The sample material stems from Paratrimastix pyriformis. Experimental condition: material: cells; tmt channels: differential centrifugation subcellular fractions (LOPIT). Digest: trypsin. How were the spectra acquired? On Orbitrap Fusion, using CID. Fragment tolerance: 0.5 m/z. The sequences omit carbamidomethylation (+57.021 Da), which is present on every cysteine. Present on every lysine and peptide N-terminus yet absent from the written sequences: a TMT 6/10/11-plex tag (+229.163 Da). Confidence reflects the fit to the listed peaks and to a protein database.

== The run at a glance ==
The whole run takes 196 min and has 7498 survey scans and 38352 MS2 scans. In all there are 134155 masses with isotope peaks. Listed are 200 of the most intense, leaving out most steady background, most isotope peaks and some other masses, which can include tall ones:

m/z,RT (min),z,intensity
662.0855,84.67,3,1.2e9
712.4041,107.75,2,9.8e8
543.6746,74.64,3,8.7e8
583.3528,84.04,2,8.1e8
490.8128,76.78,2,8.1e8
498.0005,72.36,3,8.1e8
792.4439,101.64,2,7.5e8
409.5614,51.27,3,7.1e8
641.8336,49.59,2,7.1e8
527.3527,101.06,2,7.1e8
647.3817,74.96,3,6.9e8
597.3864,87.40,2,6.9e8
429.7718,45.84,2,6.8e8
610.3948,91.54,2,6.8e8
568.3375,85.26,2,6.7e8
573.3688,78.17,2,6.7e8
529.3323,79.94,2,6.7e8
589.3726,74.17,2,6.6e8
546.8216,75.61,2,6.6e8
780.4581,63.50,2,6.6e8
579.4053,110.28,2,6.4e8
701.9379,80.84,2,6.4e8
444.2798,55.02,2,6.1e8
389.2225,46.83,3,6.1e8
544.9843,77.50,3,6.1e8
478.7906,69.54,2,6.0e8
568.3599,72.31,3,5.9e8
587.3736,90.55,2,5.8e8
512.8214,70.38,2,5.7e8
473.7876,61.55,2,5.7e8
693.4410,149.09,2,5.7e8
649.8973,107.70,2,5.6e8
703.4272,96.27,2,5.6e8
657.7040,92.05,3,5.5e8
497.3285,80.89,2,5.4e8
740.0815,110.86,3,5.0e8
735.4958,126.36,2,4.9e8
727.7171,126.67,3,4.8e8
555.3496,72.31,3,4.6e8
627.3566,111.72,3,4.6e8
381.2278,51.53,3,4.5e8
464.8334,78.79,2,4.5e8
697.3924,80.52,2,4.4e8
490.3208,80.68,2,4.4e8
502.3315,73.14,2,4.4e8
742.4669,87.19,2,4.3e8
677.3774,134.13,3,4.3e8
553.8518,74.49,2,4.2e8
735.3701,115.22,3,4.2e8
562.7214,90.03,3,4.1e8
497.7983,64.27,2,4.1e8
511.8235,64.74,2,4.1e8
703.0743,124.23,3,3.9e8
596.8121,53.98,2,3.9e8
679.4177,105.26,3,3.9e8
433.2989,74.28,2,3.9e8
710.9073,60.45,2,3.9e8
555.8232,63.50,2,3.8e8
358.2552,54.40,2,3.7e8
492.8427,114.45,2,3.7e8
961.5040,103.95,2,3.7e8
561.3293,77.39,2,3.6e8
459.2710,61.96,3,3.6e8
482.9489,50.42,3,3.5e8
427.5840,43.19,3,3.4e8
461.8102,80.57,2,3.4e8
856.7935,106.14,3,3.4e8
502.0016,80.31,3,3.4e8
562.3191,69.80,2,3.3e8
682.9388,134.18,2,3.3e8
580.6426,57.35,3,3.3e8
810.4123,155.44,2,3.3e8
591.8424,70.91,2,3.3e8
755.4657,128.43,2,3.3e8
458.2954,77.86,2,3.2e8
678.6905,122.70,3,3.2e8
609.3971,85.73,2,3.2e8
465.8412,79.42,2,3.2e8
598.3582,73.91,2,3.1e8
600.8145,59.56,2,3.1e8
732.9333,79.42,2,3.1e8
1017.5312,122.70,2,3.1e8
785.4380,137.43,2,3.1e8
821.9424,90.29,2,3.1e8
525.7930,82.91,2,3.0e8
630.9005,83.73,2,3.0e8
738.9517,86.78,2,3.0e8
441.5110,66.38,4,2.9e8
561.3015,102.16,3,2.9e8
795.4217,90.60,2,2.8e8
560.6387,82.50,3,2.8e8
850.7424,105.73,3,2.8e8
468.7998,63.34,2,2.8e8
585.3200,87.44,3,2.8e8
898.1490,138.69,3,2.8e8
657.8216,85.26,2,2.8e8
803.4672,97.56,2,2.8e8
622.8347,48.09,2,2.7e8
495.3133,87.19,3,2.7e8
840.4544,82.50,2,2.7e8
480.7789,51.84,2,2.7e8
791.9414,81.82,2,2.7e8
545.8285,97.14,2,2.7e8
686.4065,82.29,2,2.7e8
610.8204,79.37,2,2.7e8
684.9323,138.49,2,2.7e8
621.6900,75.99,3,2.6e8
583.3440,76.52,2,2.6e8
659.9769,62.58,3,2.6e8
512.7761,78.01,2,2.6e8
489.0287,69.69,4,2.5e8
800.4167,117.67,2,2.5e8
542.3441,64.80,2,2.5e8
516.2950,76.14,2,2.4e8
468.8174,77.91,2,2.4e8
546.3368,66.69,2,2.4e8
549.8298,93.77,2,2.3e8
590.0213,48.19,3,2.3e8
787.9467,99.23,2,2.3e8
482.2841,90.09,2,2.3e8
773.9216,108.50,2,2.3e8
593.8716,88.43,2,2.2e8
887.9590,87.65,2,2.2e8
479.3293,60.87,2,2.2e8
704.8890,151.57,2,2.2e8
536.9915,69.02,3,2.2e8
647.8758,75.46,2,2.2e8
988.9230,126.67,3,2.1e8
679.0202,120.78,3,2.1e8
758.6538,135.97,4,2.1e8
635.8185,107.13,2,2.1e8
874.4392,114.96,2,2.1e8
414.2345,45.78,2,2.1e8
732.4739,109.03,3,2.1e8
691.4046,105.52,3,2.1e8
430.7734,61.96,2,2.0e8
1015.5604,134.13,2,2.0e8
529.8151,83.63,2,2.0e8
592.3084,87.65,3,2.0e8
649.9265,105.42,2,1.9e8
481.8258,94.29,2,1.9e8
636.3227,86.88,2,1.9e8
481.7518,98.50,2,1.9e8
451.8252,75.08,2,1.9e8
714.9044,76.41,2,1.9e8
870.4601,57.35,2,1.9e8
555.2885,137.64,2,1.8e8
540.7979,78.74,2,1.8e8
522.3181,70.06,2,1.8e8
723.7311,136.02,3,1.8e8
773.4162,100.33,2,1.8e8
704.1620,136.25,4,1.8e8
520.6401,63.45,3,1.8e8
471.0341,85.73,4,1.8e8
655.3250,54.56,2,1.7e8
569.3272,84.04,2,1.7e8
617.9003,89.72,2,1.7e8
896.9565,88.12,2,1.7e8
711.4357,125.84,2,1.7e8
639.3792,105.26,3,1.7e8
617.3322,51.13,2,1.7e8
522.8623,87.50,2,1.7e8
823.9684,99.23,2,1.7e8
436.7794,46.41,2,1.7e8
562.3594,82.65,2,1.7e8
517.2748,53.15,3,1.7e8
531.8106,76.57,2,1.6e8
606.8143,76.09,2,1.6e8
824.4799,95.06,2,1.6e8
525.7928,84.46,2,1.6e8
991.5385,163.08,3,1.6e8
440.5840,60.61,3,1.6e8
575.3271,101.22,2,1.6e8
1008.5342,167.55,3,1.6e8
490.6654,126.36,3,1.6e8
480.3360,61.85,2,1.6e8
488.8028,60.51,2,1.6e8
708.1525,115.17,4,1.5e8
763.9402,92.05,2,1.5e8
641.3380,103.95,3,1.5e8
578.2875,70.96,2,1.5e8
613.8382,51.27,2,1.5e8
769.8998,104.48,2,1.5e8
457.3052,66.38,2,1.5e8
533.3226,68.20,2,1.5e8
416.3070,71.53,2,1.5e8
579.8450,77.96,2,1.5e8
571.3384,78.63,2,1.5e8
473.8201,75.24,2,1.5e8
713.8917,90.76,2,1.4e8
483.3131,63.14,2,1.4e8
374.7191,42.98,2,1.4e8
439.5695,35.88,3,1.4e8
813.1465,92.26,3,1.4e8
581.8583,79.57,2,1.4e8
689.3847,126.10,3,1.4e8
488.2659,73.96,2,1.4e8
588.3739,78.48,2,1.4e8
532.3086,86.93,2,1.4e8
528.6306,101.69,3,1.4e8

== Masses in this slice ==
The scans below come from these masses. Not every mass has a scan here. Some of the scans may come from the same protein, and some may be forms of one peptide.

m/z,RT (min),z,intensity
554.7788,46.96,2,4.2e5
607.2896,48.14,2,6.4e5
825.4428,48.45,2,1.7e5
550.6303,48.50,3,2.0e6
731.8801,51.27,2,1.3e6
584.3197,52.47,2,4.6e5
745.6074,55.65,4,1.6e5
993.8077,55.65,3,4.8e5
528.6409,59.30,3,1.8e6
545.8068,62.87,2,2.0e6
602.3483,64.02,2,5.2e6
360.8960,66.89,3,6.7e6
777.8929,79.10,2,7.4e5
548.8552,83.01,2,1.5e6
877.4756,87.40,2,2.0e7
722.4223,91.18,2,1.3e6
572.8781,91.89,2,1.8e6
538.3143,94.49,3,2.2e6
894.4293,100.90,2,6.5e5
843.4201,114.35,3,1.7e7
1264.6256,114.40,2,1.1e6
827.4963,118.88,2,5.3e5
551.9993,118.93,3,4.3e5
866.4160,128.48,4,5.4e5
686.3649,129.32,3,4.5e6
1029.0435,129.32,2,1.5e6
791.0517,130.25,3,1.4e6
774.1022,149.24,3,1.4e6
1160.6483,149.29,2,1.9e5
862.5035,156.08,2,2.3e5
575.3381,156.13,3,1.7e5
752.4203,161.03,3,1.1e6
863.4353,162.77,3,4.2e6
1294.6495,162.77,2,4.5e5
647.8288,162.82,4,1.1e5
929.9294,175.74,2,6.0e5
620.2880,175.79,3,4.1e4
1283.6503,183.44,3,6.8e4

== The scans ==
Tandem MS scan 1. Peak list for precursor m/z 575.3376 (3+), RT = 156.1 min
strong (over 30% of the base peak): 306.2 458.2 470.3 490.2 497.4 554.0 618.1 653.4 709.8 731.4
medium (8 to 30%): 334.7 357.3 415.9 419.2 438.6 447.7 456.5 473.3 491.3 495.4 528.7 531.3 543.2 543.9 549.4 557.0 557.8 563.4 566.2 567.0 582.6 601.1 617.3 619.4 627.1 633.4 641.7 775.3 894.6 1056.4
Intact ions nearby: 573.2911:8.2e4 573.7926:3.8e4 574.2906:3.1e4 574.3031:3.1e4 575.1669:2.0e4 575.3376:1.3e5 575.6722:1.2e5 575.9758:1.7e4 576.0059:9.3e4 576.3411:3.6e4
Putative peptide: VEIPPEVLQALMR - 99%
Source protein: GH3 auxin-responsive promoter-binding protein (PAPYR_4907, A0ABQ8UL01)
Assigned peaks:
497.4 b7^2+
618.1 b9^2+
653.4 b10^2+
458.2 b2
554.0 b8^2+
306.2 y2
709.8 b11^2+
731.4 y6
490.2 y4
447.7 b6^2+
775.3 b12^2+
543.2 a3
419.2 y3
894.6 b6
415.9 y7^2+
473.3 y4-17
1056.4 y9
528.7 y9^2+

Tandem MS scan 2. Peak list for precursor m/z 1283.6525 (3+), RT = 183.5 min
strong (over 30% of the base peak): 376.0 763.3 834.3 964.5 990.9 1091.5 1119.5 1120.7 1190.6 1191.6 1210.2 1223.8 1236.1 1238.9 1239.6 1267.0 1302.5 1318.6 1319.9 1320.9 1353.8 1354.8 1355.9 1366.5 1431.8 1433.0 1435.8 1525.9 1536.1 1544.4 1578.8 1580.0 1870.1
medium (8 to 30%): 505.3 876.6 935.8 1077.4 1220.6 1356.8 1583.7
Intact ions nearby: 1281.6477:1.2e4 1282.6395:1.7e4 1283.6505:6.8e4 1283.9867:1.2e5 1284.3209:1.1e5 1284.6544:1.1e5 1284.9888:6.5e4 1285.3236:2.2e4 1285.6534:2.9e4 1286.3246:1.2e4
Putative peptide: AYGSLLQDLYGDTELSDSLFIQADQLEEEK - 70%; or AYGSLLQDLYGDTDLSDTLFIQADQLEEEK - 20%
Source protein: Serine/threonine-protein kinase CTR1 (PAPYR_3744, A0ABQ8ULF4), if the peptide is right
Assigned peaks for the leading candidate:
1353.8 b10
763.3 y4
1354.8 b10 isotope
1431.8 y10
990.9 y15^2+
376.0 y1
1318.6 y9
1525.9 b12
1580.0 y11 isotope
1578.8 y11
1190.6 y8 or b9
1119.5 y7
834.3 b6
505.3 y2
1077.4 b8
876.6 y5

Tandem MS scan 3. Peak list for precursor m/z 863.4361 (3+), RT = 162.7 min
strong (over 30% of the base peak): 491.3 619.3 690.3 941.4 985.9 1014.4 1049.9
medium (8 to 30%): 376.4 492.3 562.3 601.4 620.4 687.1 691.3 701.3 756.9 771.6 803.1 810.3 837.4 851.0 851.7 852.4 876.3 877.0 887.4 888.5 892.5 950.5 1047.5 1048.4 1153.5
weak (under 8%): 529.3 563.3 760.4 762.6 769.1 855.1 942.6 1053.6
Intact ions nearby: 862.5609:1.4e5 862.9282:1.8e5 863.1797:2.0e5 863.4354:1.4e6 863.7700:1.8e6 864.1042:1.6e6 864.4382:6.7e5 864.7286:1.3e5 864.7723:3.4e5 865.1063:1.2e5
Putative peptide: WLTAWCPLDYDTFAGADK - 99%
Source protein: Pre-mRNA-splicing factor RSE1 (PAPYR_6125, A0ABQ8UH97)
Assigned peaks:
985.9 b14^2+
619.3 y4
1049.9 b16^2+
1014.4 b15^2+
690.3 y5
491.3 y2
1047.5 b6
620.4 y4 isotope
887.4 b5
562.3 y3
1048.4 b6 isotope
376.4 y1
492.3 y2 isotope
771.6 y12^2+
701.3 b4
888.5 b5 isotope
691.3 y5 isotope
876.3 b12^2+
837.4 y6
687.1 b9^2+
851.7 y13^2+
601.4 y4-18
1053.6 y8
529.3 b2
563.3 y3 isotope

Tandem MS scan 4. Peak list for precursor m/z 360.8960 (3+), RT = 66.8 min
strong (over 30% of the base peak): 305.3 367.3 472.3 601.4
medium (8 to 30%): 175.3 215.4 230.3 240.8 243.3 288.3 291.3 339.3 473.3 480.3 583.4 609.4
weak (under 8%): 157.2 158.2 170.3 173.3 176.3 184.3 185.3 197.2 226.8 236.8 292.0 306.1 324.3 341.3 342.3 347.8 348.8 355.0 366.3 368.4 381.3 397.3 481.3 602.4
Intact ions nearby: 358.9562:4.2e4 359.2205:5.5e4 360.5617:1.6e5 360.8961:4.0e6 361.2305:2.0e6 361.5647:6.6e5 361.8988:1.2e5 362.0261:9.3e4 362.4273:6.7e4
Putative peptide: LEHLALR - 90%
Source protein: Uncharacterized protein (PAPYR_2111, A0ABQ8UT68)
Assigned peaks:
472.3 y4 or b2
305.3 y5^2+ or b3^2+
175.3 y1
609.4 b3 or y5
288.3 y2
397.3 b5^2+
157.2 y1-18

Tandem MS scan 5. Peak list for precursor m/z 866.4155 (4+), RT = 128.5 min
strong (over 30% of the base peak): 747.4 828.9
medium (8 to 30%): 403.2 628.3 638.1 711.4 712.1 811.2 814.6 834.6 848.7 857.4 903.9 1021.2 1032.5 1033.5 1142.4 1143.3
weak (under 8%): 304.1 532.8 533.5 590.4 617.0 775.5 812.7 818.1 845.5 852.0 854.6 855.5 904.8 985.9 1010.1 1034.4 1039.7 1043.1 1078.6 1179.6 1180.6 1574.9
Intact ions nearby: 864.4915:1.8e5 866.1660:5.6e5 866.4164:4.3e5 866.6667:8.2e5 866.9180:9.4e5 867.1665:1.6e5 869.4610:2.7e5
Putative peptide: IAHPDVSDPLFAYPDTDAQFGDDQDVVER at M+1 - 90%
Source protein: Pre-mRNA-splicing factor cwc2 (PAPYR_5038, A0ABQ8UKN5)
Assigned peaks:
828.9 b13^2+
638.1 b10^2+
1032.5 y9
711.4 b11^2+
903.9 y16^2+
403.2 y3
1033.5 y9 isotope
834.6 a6
1021.2 y18^2+
1179.6 y10
1180.6 y10 isotope
855.5 y15^2+
985.9 y17^2+
590.4 y10^2+
304.1 y2
532.8 b8^2+

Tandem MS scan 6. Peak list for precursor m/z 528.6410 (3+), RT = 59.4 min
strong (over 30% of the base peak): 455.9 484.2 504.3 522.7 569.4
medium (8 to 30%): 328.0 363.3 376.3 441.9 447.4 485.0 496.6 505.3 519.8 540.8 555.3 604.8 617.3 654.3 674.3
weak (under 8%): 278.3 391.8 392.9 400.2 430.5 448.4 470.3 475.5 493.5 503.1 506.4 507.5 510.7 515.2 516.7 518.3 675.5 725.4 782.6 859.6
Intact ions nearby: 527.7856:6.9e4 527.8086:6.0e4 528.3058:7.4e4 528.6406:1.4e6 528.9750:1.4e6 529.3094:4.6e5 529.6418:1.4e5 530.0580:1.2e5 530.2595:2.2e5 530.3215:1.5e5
Putative peptide: MGHVAGQGLGAK - 99%
Source protein: Cap-specific mRNA (nucleoside-2'-O-)-methyltransferase 2 (PAPYR_4850, A0ABQ8UJA4)
Assigned peaks:
484.2 b8^2+
504.3 y3
455.9 b7^2+
522.7 prec-18^3+
569.4 b10^2+
540.8 b9^2+
674.3 y5
447.4 y2
604.8 b11^2+
376.3 y1
555.3 b3
617.3 y4
363.3 b5^2+
328.0 b4^2+
505.3 y3 isotope
654.3 b4
400.2 b2-18
725.4 b5
391.8 b6^2+
859.6 y7
782.6 b6
448.4 y2 isotope
515.2 y9^2+
675.5 y5 isotope
278.3 b3^2+

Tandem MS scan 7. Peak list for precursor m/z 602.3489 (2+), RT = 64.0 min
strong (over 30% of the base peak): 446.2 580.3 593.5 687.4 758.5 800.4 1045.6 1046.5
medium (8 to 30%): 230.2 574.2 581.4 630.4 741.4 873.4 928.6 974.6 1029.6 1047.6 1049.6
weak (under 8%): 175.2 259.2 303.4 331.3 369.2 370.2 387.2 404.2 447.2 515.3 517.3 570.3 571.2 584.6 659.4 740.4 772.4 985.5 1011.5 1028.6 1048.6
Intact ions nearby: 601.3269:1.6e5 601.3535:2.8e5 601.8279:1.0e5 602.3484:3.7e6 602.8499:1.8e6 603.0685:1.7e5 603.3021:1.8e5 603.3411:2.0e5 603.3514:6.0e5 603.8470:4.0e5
Putative peptide: TDQLIQTR - 99%
Source protein: E3 ubiquitin-protein ligase HECTD1 (PAPYR_7289, A0ABQ8UFU3)
Assigned peaks:
446.2 b2
758.5 y6
593.5 prec-18^2+
800.4 b5
687.4 b4
928.6 b6
873.4 y7
574.2 b3
1029.6 b7
630.4 y5
741.4 y6-17
517.3 y4
331.3 b1
404.2 y3
740.4 y6-18
387.2 y3-17
659.4 a4
1011.5 b7-18
447.2 b2 isotope
772.4 a5
175.2 y1
303.4 a1

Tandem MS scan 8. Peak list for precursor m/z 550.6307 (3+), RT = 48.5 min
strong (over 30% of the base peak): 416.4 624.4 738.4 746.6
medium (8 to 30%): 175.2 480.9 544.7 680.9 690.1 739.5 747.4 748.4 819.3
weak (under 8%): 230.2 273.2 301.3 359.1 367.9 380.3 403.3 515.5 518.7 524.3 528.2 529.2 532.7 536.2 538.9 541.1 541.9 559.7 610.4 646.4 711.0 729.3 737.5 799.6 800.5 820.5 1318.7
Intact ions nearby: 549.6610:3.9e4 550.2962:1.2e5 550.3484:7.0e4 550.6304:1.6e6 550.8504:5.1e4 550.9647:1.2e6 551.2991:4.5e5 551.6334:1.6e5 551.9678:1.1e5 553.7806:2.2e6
Putative peptide: EKDESAELDR - 99%
Source protein: Cilia- and flagella-associated protein 53 (PAPYR_8859, A0ABQ8UC68)
Assigned peaks:
738.4 b9^2+
416.4 b3^2+
624.4 b7^2+
819.3 y7
175.2 y1
544.7 prec-18^3+
680.9 b8^2+
480.9 b4^2+
690.1 y6
403.3 y3
524.3 b5^2+
646.4 y9^2+
559.7 b6^2+
729.3 b9-18^2+
359.1 b1
273.2 y2-17

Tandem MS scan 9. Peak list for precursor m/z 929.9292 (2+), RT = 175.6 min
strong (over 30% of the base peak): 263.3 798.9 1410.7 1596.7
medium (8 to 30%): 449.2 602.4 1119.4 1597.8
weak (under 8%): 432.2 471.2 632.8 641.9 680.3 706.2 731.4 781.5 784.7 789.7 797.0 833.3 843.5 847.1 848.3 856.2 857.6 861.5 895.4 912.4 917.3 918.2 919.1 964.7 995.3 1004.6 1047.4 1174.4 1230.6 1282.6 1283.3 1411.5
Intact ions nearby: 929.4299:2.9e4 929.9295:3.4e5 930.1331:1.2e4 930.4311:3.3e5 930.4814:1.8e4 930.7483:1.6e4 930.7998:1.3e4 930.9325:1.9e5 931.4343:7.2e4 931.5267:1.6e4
Putative peptide: DSGIEWSDYQWPF - 99%
Source protein: Secretory carrier membrane protein (PAPYR_207, A0ABQ8UYY1)
Assigned peaks:
1596.7 b11
1410.7 b10
263.3 y2
1597.8 b11 isotope
449.2 y3
1119.4 b8
602.4 b4
731.4 b5
1411.5 b10 isotope
1282.6 b9
1004.6 b7
471.2 b3-18

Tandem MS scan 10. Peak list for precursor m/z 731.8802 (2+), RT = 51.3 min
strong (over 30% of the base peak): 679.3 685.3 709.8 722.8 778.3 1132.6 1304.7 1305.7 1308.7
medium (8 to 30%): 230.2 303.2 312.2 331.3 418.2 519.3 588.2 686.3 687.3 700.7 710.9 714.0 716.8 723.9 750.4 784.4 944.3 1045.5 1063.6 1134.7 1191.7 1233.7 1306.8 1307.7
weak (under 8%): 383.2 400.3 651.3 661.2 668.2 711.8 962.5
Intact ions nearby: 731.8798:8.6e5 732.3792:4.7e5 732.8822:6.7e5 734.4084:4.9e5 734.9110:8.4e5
Putative peptide: TSTCVPSTAGPR - 99%
Source protein: Uncharacterized protein (PAPYR_6397, A0ABQ8UL08)
Assigned peaks:
722.8 prec-18^2+
685.3 y7
778.3 b5
1132.6 y11
679.3 b4
1045.5 y10
1134.7 b9
944.3 y9
686.3 y7 isotope
784.4 y8
750.4 a5
1191.7 b10
331.3 b1
1063.6 b8
312.2 y3-17
418.2 b2
588.2 y6
519.3 b3
303.2 a1
661.2 b4-18
668.2 y7-17
651.3 a4
962.5 b7
383.2 y4-17

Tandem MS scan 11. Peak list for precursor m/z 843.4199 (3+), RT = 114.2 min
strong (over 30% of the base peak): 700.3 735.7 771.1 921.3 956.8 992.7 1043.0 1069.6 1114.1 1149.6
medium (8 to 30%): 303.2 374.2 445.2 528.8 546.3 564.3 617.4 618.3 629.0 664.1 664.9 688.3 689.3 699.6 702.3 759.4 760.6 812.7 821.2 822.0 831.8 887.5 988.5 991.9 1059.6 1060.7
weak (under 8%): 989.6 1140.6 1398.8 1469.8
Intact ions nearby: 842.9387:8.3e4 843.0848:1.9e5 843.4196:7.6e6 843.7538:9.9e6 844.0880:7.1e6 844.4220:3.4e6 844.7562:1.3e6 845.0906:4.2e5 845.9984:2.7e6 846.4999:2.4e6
Putative peptide: DEDLPQEAEAAAATQAAATAAAGR - 99%
Source protein: Uncharacterized protein (PAPYR_4028, A0ABQ8UL78)
Assigned peaks:
921.3 b16^2+
735.7 b12^2+
956.8 b17^2+
1043.0 b19^2+
771.1 b13^2+
688.3 y8
546.3 y6
759.4 y9
617.4 y7
303.2 y3
374.2 y4
702.3 b4
629.0 b9^2+
988.5 y11
445.2 y5
689.3 y8 isotope
991.9 b18^2+
887.5 y10
812.7 b14-18^2+
821.2 b14^2+
1059.6 y12
564.3 b8^2+
618.3 y7 isotope
528.8 b7^2+
1469.8 b12
989.6 y11 isotope
1398.8 b11

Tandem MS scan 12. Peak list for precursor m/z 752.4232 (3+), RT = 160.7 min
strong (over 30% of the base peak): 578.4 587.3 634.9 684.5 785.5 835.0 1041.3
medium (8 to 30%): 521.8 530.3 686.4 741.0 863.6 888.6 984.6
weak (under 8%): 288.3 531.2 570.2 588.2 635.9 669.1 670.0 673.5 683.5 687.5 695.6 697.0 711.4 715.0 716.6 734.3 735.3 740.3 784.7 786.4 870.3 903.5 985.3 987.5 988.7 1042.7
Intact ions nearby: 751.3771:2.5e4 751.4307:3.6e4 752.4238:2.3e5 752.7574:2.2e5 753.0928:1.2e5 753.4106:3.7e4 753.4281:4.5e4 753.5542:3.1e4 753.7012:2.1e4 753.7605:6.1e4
Putative peptide: AAPQNPAYLLVMAVGNQLR - 90%
Source protein: Clathrin heavy chain (PAPYR_3055, A0ABQ8UVL9)
Assigned peaks:
684.5 b11^2+
785.5 b13^2+
634.9 b10^2+
835.0 b14^2+
587.3 y5
1041.3 b18^2+
578.4 b9^2+
530.3 y4
863.6 b15^2+
686.4 y6
521.8 b8^2+
984.6 b17^2+
888.6 y8
741.0 b12-18^2+
588.2 y5 isotope
987.5 y9
711.4 b5
288.3 y2
531.2 y4 isotope
687.5 y6 isotope
988.7 y9 isotope

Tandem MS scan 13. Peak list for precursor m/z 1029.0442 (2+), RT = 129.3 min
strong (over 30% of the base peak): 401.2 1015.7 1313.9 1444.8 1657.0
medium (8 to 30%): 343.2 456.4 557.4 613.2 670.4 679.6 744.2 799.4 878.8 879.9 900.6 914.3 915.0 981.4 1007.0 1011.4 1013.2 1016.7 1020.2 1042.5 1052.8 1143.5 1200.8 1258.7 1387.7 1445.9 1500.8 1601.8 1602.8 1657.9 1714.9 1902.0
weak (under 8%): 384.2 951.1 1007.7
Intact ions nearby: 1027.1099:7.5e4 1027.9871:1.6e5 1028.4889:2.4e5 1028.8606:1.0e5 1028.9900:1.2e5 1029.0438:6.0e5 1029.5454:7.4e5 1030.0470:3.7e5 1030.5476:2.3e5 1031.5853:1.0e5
Putative peptide: LITIETDQGLMPDPER - 99%
Source protein: Pre-mRNA-splicing factor RSE1 (PAPYR_6125, A0ABQ8UH97)
Assigned peaks:
401.2 y3
1657.0 b13
1015.7 b7
1444.8 b11
1313.9 b10
1042.5 y9
1258.7 y11
1601.8 y14
1714.9 y15
1020.2 prec-18^2+
1387.7 y12
557.4 b3
456.4 b2
799.4 b5
343.2 b1
1657.9 b13 isotope
670.4 b4
1200.8 b9
1500.8 y13
1143.5 b8
613.2 y5
1016.7 b7 isotope
744.2 y6
914.3 y8
1602.8 y14 isotope
1445.9 b11 isotope
900.6 b6
384.2 y3-17

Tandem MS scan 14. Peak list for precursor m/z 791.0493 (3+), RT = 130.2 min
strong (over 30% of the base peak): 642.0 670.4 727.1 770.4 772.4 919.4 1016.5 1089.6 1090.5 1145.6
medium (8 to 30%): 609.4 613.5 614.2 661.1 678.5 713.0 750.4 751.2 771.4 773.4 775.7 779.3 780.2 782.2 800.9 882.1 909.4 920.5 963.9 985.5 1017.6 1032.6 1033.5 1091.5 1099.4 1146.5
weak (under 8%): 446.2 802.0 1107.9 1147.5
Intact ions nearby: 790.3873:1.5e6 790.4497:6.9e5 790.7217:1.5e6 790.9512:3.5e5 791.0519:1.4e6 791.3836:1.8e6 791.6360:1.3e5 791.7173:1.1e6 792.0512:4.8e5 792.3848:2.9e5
Putative peptide: YVYDMDEHGLFYYIGTR - 99%
Source protein: E3 ubiquitin-protein ligase HECTD1 (PAPYR_7289, A0ABQ8UFU3)
Assigned peaks:
670.4 b9^2+
919.4 y7
727.1 b10^2+
1016.5 b6
642.0 b8^2+
1089.6 y9
770.4 b4
1145.6 b7
772.4 y6
1146.5 b7 isotope
920.5 y7 isotope
1017.6 b6 isotope
614.2 y10^2+
773.4 y6 isotope
1032.6 y8
771.4 b4 isotope
609.4 y5
678.5 y11^2+
882.1 b12^2+
800.9 b11^2+
1099.4 b16^2+
963.9 b13^2+
446.2 y4

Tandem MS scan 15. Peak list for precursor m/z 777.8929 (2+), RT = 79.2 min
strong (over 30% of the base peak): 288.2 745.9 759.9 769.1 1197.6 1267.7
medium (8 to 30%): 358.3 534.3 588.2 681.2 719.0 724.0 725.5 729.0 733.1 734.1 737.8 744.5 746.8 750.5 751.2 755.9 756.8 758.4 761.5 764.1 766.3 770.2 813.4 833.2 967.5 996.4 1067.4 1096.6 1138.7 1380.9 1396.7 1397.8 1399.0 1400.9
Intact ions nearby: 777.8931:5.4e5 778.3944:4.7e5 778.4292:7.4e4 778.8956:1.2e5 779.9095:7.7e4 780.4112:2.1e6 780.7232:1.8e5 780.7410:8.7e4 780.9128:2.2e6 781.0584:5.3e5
Putative peptide: QTEMNYAAELR - 99%
Source protein: Uncharacterized protein (PAPYR_2618, A0ABQ8UPQ6)
Assigned peaks:
769.1 prec-18^2+
1267.7 b9
1197.6 y10
288.2 y2
996.4 b6
967.5 y8
588.2 b3
1067.4 b7
1138.7 b8
358.3 b1
1096.6 y9
1380.9 b10

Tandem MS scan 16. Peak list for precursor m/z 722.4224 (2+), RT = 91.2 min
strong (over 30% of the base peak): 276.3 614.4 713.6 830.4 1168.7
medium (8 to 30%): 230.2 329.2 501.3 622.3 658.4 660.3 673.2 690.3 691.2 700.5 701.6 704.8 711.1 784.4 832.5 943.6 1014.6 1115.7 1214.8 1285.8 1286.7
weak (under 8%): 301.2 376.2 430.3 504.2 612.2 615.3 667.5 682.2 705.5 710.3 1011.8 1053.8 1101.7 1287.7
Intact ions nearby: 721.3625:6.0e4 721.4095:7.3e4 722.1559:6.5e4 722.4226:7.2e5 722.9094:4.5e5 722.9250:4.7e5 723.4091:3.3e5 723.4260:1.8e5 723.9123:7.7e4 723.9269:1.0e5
Putative peptide: VTALPGTAIDTR - 50%; or VTALPGTALDTR - 50%
Source protein: Serine/threonine-protein kinase CTR1 (PAPYR_3744, A0ABQ8ULF4)
Assigned peaks for the leading candidate:
1168.7 b10
614.4 b4
276.3 y2
830.4 y8
713.6 prec-18^2+
1115.7 y11
501.3 b3
329.2 b1
943.6 y9
1014.6 y10
658.4 y6-18
1053.8 b9
615.3 b4 isotope
504.2 y4
430.3 b2
301.2 a1

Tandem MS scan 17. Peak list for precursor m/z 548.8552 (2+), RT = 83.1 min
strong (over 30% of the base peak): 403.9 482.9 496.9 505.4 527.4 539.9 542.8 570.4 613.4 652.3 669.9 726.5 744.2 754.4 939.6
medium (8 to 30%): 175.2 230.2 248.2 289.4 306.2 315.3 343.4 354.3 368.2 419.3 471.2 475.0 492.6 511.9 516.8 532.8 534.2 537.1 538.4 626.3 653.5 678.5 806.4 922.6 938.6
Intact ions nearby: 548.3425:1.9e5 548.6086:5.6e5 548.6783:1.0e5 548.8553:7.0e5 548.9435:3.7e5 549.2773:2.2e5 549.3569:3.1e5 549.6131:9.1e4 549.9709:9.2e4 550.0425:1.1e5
Putative peptide: IQAAIPVR - 90%
Source protein: Cilia- and flagella-associated protein 53 (PAPYR_8859, A0ABQ8UC68)
Assigned peaks:
613.4 b4
726.5 b5
754.4 y7
539.9 prec-18^2+
922.6 b7
354.3 y3-17
471.2 b2
806.4 b6-17
626.3 y6
175.2 y1
538.4 y5-17
315.3 a1

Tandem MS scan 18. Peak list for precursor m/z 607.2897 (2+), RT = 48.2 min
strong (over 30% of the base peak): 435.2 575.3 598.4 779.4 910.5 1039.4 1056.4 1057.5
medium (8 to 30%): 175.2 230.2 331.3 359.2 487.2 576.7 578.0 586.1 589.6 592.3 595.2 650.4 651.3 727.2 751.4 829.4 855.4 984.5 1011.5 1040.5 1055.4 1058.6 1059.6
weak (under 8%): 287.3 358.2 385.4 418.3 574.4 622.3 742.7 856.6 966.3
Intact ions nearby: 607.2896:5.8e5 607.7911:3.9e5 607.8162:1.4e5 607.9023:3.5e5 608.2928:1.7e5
Putative peptide: EQYEMER - 90%
Source protein: Cilia- and flagella-associated protein 53 (PAPYR_8859, A0ABQ8UC68)
Assigned peaks:
779.4 b4
1039.4 b6
598.4 prec-18^2+
435.2 y3
910.5 b5
359.2 b1
855.4 y6
487.2 b2
650.4 b3
175.2 y1
331.3 a1
751.4 a4
1040.5 b6 isotope
727.2 y5
651.3 b3 isotope
287.3 y2-17
418.3 y3-17
622.3 a3

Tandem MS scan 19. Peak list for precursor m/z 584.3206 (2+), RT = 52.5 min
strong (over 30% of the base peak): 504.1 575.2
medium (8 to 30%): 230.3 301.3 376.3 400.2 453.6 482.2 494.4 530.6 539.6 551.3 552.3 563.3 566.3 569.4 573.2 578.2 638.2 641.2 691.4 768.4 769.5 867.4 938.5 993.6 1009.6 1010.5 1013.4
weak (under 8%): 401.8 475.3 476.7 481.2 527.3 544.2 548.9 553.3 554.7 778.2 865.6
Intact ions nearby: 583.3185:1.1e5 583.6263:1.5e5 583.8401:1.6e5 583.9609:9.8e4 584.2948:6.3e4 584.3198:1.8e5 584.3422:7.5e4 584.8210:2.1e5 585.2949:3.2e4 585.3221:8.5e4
Putative peptide: AVGSFSSQR - 99%
Source protein: Secretory carrier membrane protein (PAPYR_207, A0ABQ8UYY1)
Assigned peaks:
575.2 prec-18^2+
768.4 y7
867.4 y8
301.3 b1
691.4 b5
769.5 y7 isotope
400.2 b2
230.3 y4-18^2+
993.6 b8
544.2 b4
527.3 b4-17
865.6 b7

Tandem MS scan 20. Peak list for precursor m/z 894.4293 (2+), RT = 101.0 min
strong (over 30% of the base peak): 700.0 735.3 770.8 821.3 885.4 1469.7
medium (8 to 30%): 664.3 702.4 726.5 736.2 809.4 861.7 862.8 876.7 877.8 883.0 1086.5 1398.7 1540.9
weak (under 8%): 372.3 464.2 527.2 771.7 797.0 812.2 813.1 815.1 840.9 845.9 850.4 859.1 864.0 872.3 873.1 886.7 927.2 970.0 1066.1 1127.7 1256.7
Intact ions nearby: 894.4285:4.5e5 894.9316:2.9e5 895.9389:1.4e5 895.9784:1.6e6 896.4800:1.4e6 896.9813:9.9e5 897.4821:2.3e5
Against scan 11, this peptide measures about 740.39 Da lighter. Recurring here: scan 11's b4, b11 and b12.
Putative peptide: DEDLPQEAEAAAATQ - 99%
Source protein: Uncharacterized protein (PAPYR_4028, A0ABQ8UL78)
Assigned peaks:
885.4 prec-18^2+
1469.7 b12
702.4 b4
1398.7 b11
1540.9 b13
1086.5 y11
1127.7 b8
1256.7 b9
372.3 y4-18

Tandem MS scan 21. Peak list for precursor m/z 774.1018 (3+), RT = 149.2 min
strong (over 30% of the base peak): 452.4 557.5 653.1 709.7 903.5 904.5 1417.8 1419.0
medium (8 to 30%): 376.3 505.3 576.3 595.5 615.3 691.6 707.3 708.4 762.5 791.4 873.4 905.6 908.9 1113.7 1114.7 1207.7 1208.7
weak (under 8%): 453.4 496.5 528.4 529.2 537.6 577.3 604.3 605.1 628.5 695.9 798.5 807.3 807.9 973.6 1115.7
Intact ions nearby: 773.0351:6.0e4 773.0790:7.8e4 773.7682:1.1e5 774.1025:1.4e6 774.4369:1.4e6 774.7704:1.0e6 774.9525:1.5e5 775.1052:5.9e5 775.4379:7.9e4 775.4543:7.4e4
Putative peptide: LGDIYLSTDPIPVMAEK - 99%
Source protein: GH3 auxin-responsive promoter-binding protein (PAPYR_4907, A0ABQ8UL01)
Assigned peaks:
452.4 y6^2+
903.5 y6
653.1 b10^2+
709.7 b11^2+
1419.0 b11 isotope
557.5 y8^2+
1417.8 b11
707.3 y4
1207.7 b9
1208.7 b9 isotope
576.3 y3
1113.7 y8
908.9 b15^2+
873.4 b14^2+
505.3 y2
595.5 b9-18^2+
376.3 y1
708.4 y4 isotope
1114.7 y8 isotope
791.4 b5
615.3 y9^2+
496.5 b7^2+
973.6 b7-18
807.9 b13^2+
798.5 b13-18^2+
604.3 b9^2+
628.5 b4
577.3 y3 isotope

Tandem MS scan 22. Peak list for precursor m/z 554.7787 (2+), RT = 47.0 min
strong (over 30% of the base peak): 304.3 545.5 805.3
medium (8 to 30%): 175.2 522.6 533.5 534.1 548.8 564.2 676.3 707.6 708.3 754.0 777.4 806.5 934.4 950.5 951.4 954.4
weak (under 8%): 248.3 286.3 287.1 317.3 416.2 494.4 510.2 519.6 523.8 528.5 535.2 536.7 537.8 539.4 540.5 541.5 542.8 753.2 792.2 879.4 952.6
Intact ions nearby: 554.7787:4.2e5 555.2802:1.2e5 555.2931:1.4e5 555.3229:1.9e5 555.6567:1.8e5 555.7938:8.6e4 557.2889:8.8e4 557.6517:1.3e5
Putative peptide: SVEMEER - 99%
Source protein: a variant or close relative of Serine/threonine-protein kinase CTR1 (PAPYR_3744, A0ABQ8ULF4)
Assigned peaks:
805.3 b5
304.3 y2
934.4 b6
175.2 y1
777.4 a5
676.3 b4
564.2 y4
792.2 y6
317.3 b1
287.1 y2-17
286.3 y2-18

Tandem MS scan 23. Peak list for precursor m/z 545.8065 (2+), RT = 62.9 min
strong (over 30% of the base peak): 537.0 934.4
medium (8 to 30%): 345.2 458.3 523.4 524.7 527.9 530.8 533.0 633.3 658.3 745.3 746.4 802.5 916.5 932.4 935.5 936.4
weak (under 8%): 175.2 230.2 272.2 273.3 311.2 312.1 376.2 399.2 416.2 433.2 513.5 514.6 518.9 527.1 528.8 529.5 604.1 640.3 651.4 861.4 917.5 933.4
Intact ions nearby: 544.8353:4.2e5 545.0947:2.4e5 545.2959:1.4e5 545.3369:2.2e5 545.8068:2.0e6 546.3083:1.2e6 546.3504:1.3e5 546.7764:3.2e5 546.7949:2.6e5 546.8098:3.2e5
Putative peptide: DLSLSGNR - 99%
Source protein: Acidic leucine-rich nuclear phosphoprotein 32 family member E (PAPYR_9077, A0ABQ8UCU1)
Assigned peaks:
537.0 prec-18^2+
746.4 y7
345.2 b1
916.5 b7
745.3 b5
658.3 b4
458.3 b2
633.3 y6
802.5 b6
175.2 y1
433.2 y4
917.5 b7 isotope
416.2 y4-17
272.2 y2-17

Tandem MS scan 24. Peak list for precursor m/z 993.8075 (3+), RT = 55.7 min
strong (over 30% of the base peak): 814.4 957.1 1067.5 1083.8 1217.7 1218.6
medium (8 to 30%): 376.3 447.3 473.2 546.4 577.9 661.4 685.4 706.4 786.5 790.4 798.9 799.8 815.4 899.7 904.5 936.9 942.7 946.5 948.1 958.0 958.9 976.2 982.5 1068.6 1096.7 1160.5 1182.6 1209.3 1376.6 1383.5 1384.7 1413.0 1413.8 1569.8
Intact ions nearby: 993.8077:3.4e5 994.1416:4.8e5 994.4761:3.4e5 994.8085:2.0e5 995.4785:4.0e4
Putative peptide: RGGGQEPGGEAGQGESNDYNEDVAK - 99%
Source protein: Pre-mRNA-splicing factor cwc2 (PAPYR_5038, A0ABQ8UKN5)
Assigned peaks:
957.1 b18^2+
1217.7 b22^2+
814.4 b6
1067.5 y7
1083.8 y19^2+
904.5 y6
546.4 y3
798.9 b15^2+
1068.6 y7 isotope
685.4 b5
1383.5 y10
376.3 y1
948.1 b18-18^2+
1569.8 y12
661.4 y4
447.3 y2
815.4 b6 isotope
577.9 b10^2+
790.4 y5
899.7 b17^2+
1384.7 y10 isotope
786.5 a6
1182.6 y8

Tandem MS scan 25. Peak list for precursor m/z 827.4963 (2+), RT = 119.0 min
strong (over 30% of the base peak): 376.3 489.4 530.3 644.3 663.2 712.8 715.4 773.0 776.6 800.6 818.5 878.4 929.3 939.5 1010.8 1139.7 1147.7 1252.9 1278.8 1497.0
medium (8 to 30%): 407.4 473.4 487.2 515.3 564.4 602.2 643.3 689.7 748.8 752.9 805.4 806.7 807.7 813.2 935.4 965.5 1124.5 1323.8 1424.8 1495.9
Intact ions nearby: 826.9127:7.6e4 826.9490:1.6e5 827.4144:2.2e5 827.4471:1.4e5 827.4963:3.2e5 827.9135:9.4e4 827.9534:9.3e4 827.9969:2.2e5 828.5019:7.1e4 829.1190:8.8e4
Putative peptide: TALEAYSSLIK - 99%
Source protein: a variant or close relative of Serine/threonine-protein kinase CTR1 (PAPYR_3744, A0ABQ8ULF4)
Assigned peaks:
818.5 prec-18^2+
1010.8 y7
776.6 y5
376.3 y1
644.3 b4
715.4 b5
939.5 y6
1139.7 y8
878.4 b6
489.4 y2
1147.7 b9-18
1278.8 b10
1252.9 y9
1323.8 y10
602.2 y3
515.3 b3
965.5 b7
689.7 y4
487.2 a3

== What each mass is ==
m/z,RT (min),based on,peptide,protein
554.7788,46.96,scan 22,SVEMEER,a variant or close relative of Serine/threonine-protein kinase CTR1 (A0ABQ8ULF4)
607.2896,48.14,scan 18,EQYEMER,Cilia- and flagella-associated protein 53 (A0ABQ8UC68)
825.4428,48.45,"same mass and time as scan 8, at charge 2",EKDESAELDR,Cilia- and flagella-associated protein 53 (A0ABQ8UC68)
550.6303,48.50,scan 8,EKDESAELDR,Cilia- and flagella-associated protein 53 (A0ABQ8UC68)
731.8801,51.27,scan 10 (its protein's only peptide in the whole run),TSTCVPSTAGPR,Uncharacterized protein (A0ABQ8UL08) (rests on one peptide)
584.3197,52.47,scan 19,AVGSFSSQR,Secretory carrier membrane protein (A0ABQ8UYY1)
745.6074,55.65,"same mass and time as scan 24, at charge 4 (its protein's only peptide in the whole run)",RGGGQEPGGEAGQGESNDYNEDVAK,Pre-mRNA-splicing factor cwc2 (A0ABQ8UKN5) (rests on one peptide)
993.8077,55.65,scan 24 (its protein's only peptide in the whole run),RGGGQEPGGEAGQGESNDYNEDVAK,Pre-mRNA-splicing factor cwc2 (A0ABQ8UKN5) (rests on one peptide)
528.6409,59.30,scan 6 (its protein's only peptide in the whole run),MGHVAGQGLGAK,Cap-specific mRNA (nucleoside-2'-O-)-methyltransferase 2 (A0ABQ8UJA4) (rests on one peptide)
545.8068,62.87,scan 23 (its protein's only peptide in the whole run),DLSLSGNR,Acidic leucine-rich nuclear phosphoprotein 32 family member E (A0ABQ8UCU1) (rests on one peptide)
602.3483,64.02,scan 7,TDQLIQTR,E3 ubiquitin-protein ligase HECTD1 (A0ABQ8UFU3)
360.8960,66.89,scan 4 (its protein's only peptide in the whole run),LEHLALR,Uncharacterized protein (A0ABQ8UT68) (rests on one peptide)
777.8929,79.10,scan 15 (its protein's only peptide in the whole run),QTEMNYAAELR,Uncharacterized protein (A0ABQ8UPQ6) (rests on one peptide)
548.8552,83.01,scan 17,IQAAIPVR,Cilia- and flagella-associated protein 53 (A0ABQ8UC68)
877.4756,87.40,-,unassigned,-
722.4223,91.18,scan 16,VTALPGTAIDTR (I or L uncertain),Serine/threonine-protein kinase CTR1 (A0ABQ8ULF4)
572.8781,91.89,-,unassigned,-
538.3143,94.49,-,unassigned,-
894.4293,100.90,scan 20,DEDLPQEAEAAAATQ,Uncharacterized protein (A0ABQ8UL78)
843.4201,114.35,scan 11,DEDLPQEAEAAAATQAAATAAAGR,Uncharacterized protein (A0ABQ8UL78)
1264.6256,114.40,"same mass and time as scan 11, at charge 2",DEDLPQEAEAAAATQAAATAAAGR,Uncharacterized protein (A0ABQ8UL78)
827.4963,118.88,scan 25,TALEAYSSLIK,a variant or close relative of Serine/threonine-protein kinase CTR1 (A0ABQ8ULF4)
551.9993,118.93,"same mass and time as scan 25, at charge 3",TALEAYSSLIK,a variant or close relative of Serine/threonine-protein kinase CTR1 (A0ABQ8ULF4)
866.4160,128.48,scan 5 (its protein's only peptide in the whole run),IAHPDVSDPLFAYPDTDAQFGDDQDVVER at M+1,Pre-mRNA-splicing factor cwc2 (A0ABQ8UKN5) (rests on one peptide)
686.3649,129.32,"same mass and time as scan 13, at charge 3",LITIETDQGLMPDPER,Pre-mRNA-splicing factor RSE1 (A0ABQ8UH97)
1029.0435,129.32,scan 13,LITIETDQGLMPDPER,Pre-mRNA-splicing factor RSE1 (A0ABQ8UH97)
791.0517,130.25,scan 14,YVYDMDEHGLFYYIGTR,E3 ubiquitin-protein ligase HECTD1 (A0ABQ8UFU3)
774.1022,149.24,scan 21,LGDIYLSTDPIPVMAEK,GH3 auxin-responsive promoter-binding protein (A0ABQ8UL01)
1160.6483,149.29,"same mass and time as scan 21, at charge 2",LGDIYLSTDPIPVMAEK,GH3 auxin-responsive promoter-binding protein (A0ABQ8UL01)
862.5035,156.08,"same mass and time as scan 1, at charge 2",VEIPPEVLQALMR,GH3 auxin-responsive promoter-binding protein (A0ABQ8UL01)
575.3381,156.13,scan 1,VEIPPEVLQALMR,GH3 auxin-responsive promoter-binding protein (A0ABQ8UL01)
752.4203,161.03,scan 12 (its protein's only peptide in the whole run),AAPQNPAYLLVMAVGNQLR,Clathrin heavy chain (A0ABQ8UVL9) (rests on one peptide)
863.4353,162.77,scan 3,WLTAWCPLDYDTFAGADK,Pre-mRNA-splicing factor RSE1 (A0ABQ8UH97)
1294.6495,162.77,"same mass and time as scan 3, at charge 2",WLTAWCPLDYDTFAGADK,Pre-mRNA-splicing factor RSE1 (A0ABQ8UH97)
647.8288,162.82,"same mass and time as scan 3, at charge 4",WLTAWCPLDYDTFAGADK,Pre-mRNA-splicing factor RSE1 (A0ABQ8UH97)
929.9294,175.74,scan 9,DSGIEWSDYQWPF,Secretory carrier membrane protein (A0ABQ8UYY1)
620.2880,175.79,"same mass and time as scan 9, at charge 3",DSGIEWSDYQWPF,Secretory carrier membrane protein (A0ABQ8UYY1)
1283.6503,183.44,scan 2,AYGSLLQDLYGDTELSDSLFIQADQLEEEK (uncertain),"Serine/threonine-protein kinase CTR1 (A0ABQ8ULF4), if the peptide is right"

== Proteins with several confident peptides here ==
- Scans 1 and 21: 2 peptides of GH3 auxin-responsive promoter-binding protein (PAPYR_4907, A0ABQ8UL01). These scans cover residues 319-335 and 385-397 of its 1085 residues.
- Scans 3 and 13: 2 peptides of Pre-mRNA-splicing factor RSE1 (PAPYR_6125, A0ABQ8UH97). These scans cover residues 801-816 and 1038-1055 of its 1169 residues.
- Scans 5 and 24: 2 peptides of Pre-mRNA-splicing factor cwc2 (PAPYR_5038, A0ABQ8UKN5). These scans cover residues 380-404 and 476-504 of its 663 residues.
- Scans 7 and 14: 2 peptides of E3 ubiquitin-protein ligase HECTD1 (PAPYR_7289, A0ABQ8UFU3). These scans cover residues 334-341 and 519-535 of its 698 residues.
- Scans 8, 17 and 18: 3 peptides of Cilia- and flagella-associated protein 53 (PAPYR_8859, A0ABQ8UC68). These scans cover residues 286-292, 318-327 and 471-478 of its 592 residues.
- Scans 9 and 19: 2 peptides of Secretory carrier membrane protein (PAPYR_207, A0ABQ8UYY1). These scans cover residues 21-42 of its 207 residues.
- Scans 11 and 20: 2 peptides of Uncharacterized protein (PAPYR_4028, A0ABQ8UL78). These scans cover residues 269-292 of its 306 residues.
- Scans 16, 22 and 25: 3 peptides of Serine/threonine-protein kinase CTR1 (PAPYR_3744, A0ABQ8ULF4) or of its close relatives. Scan 2 may belong here too.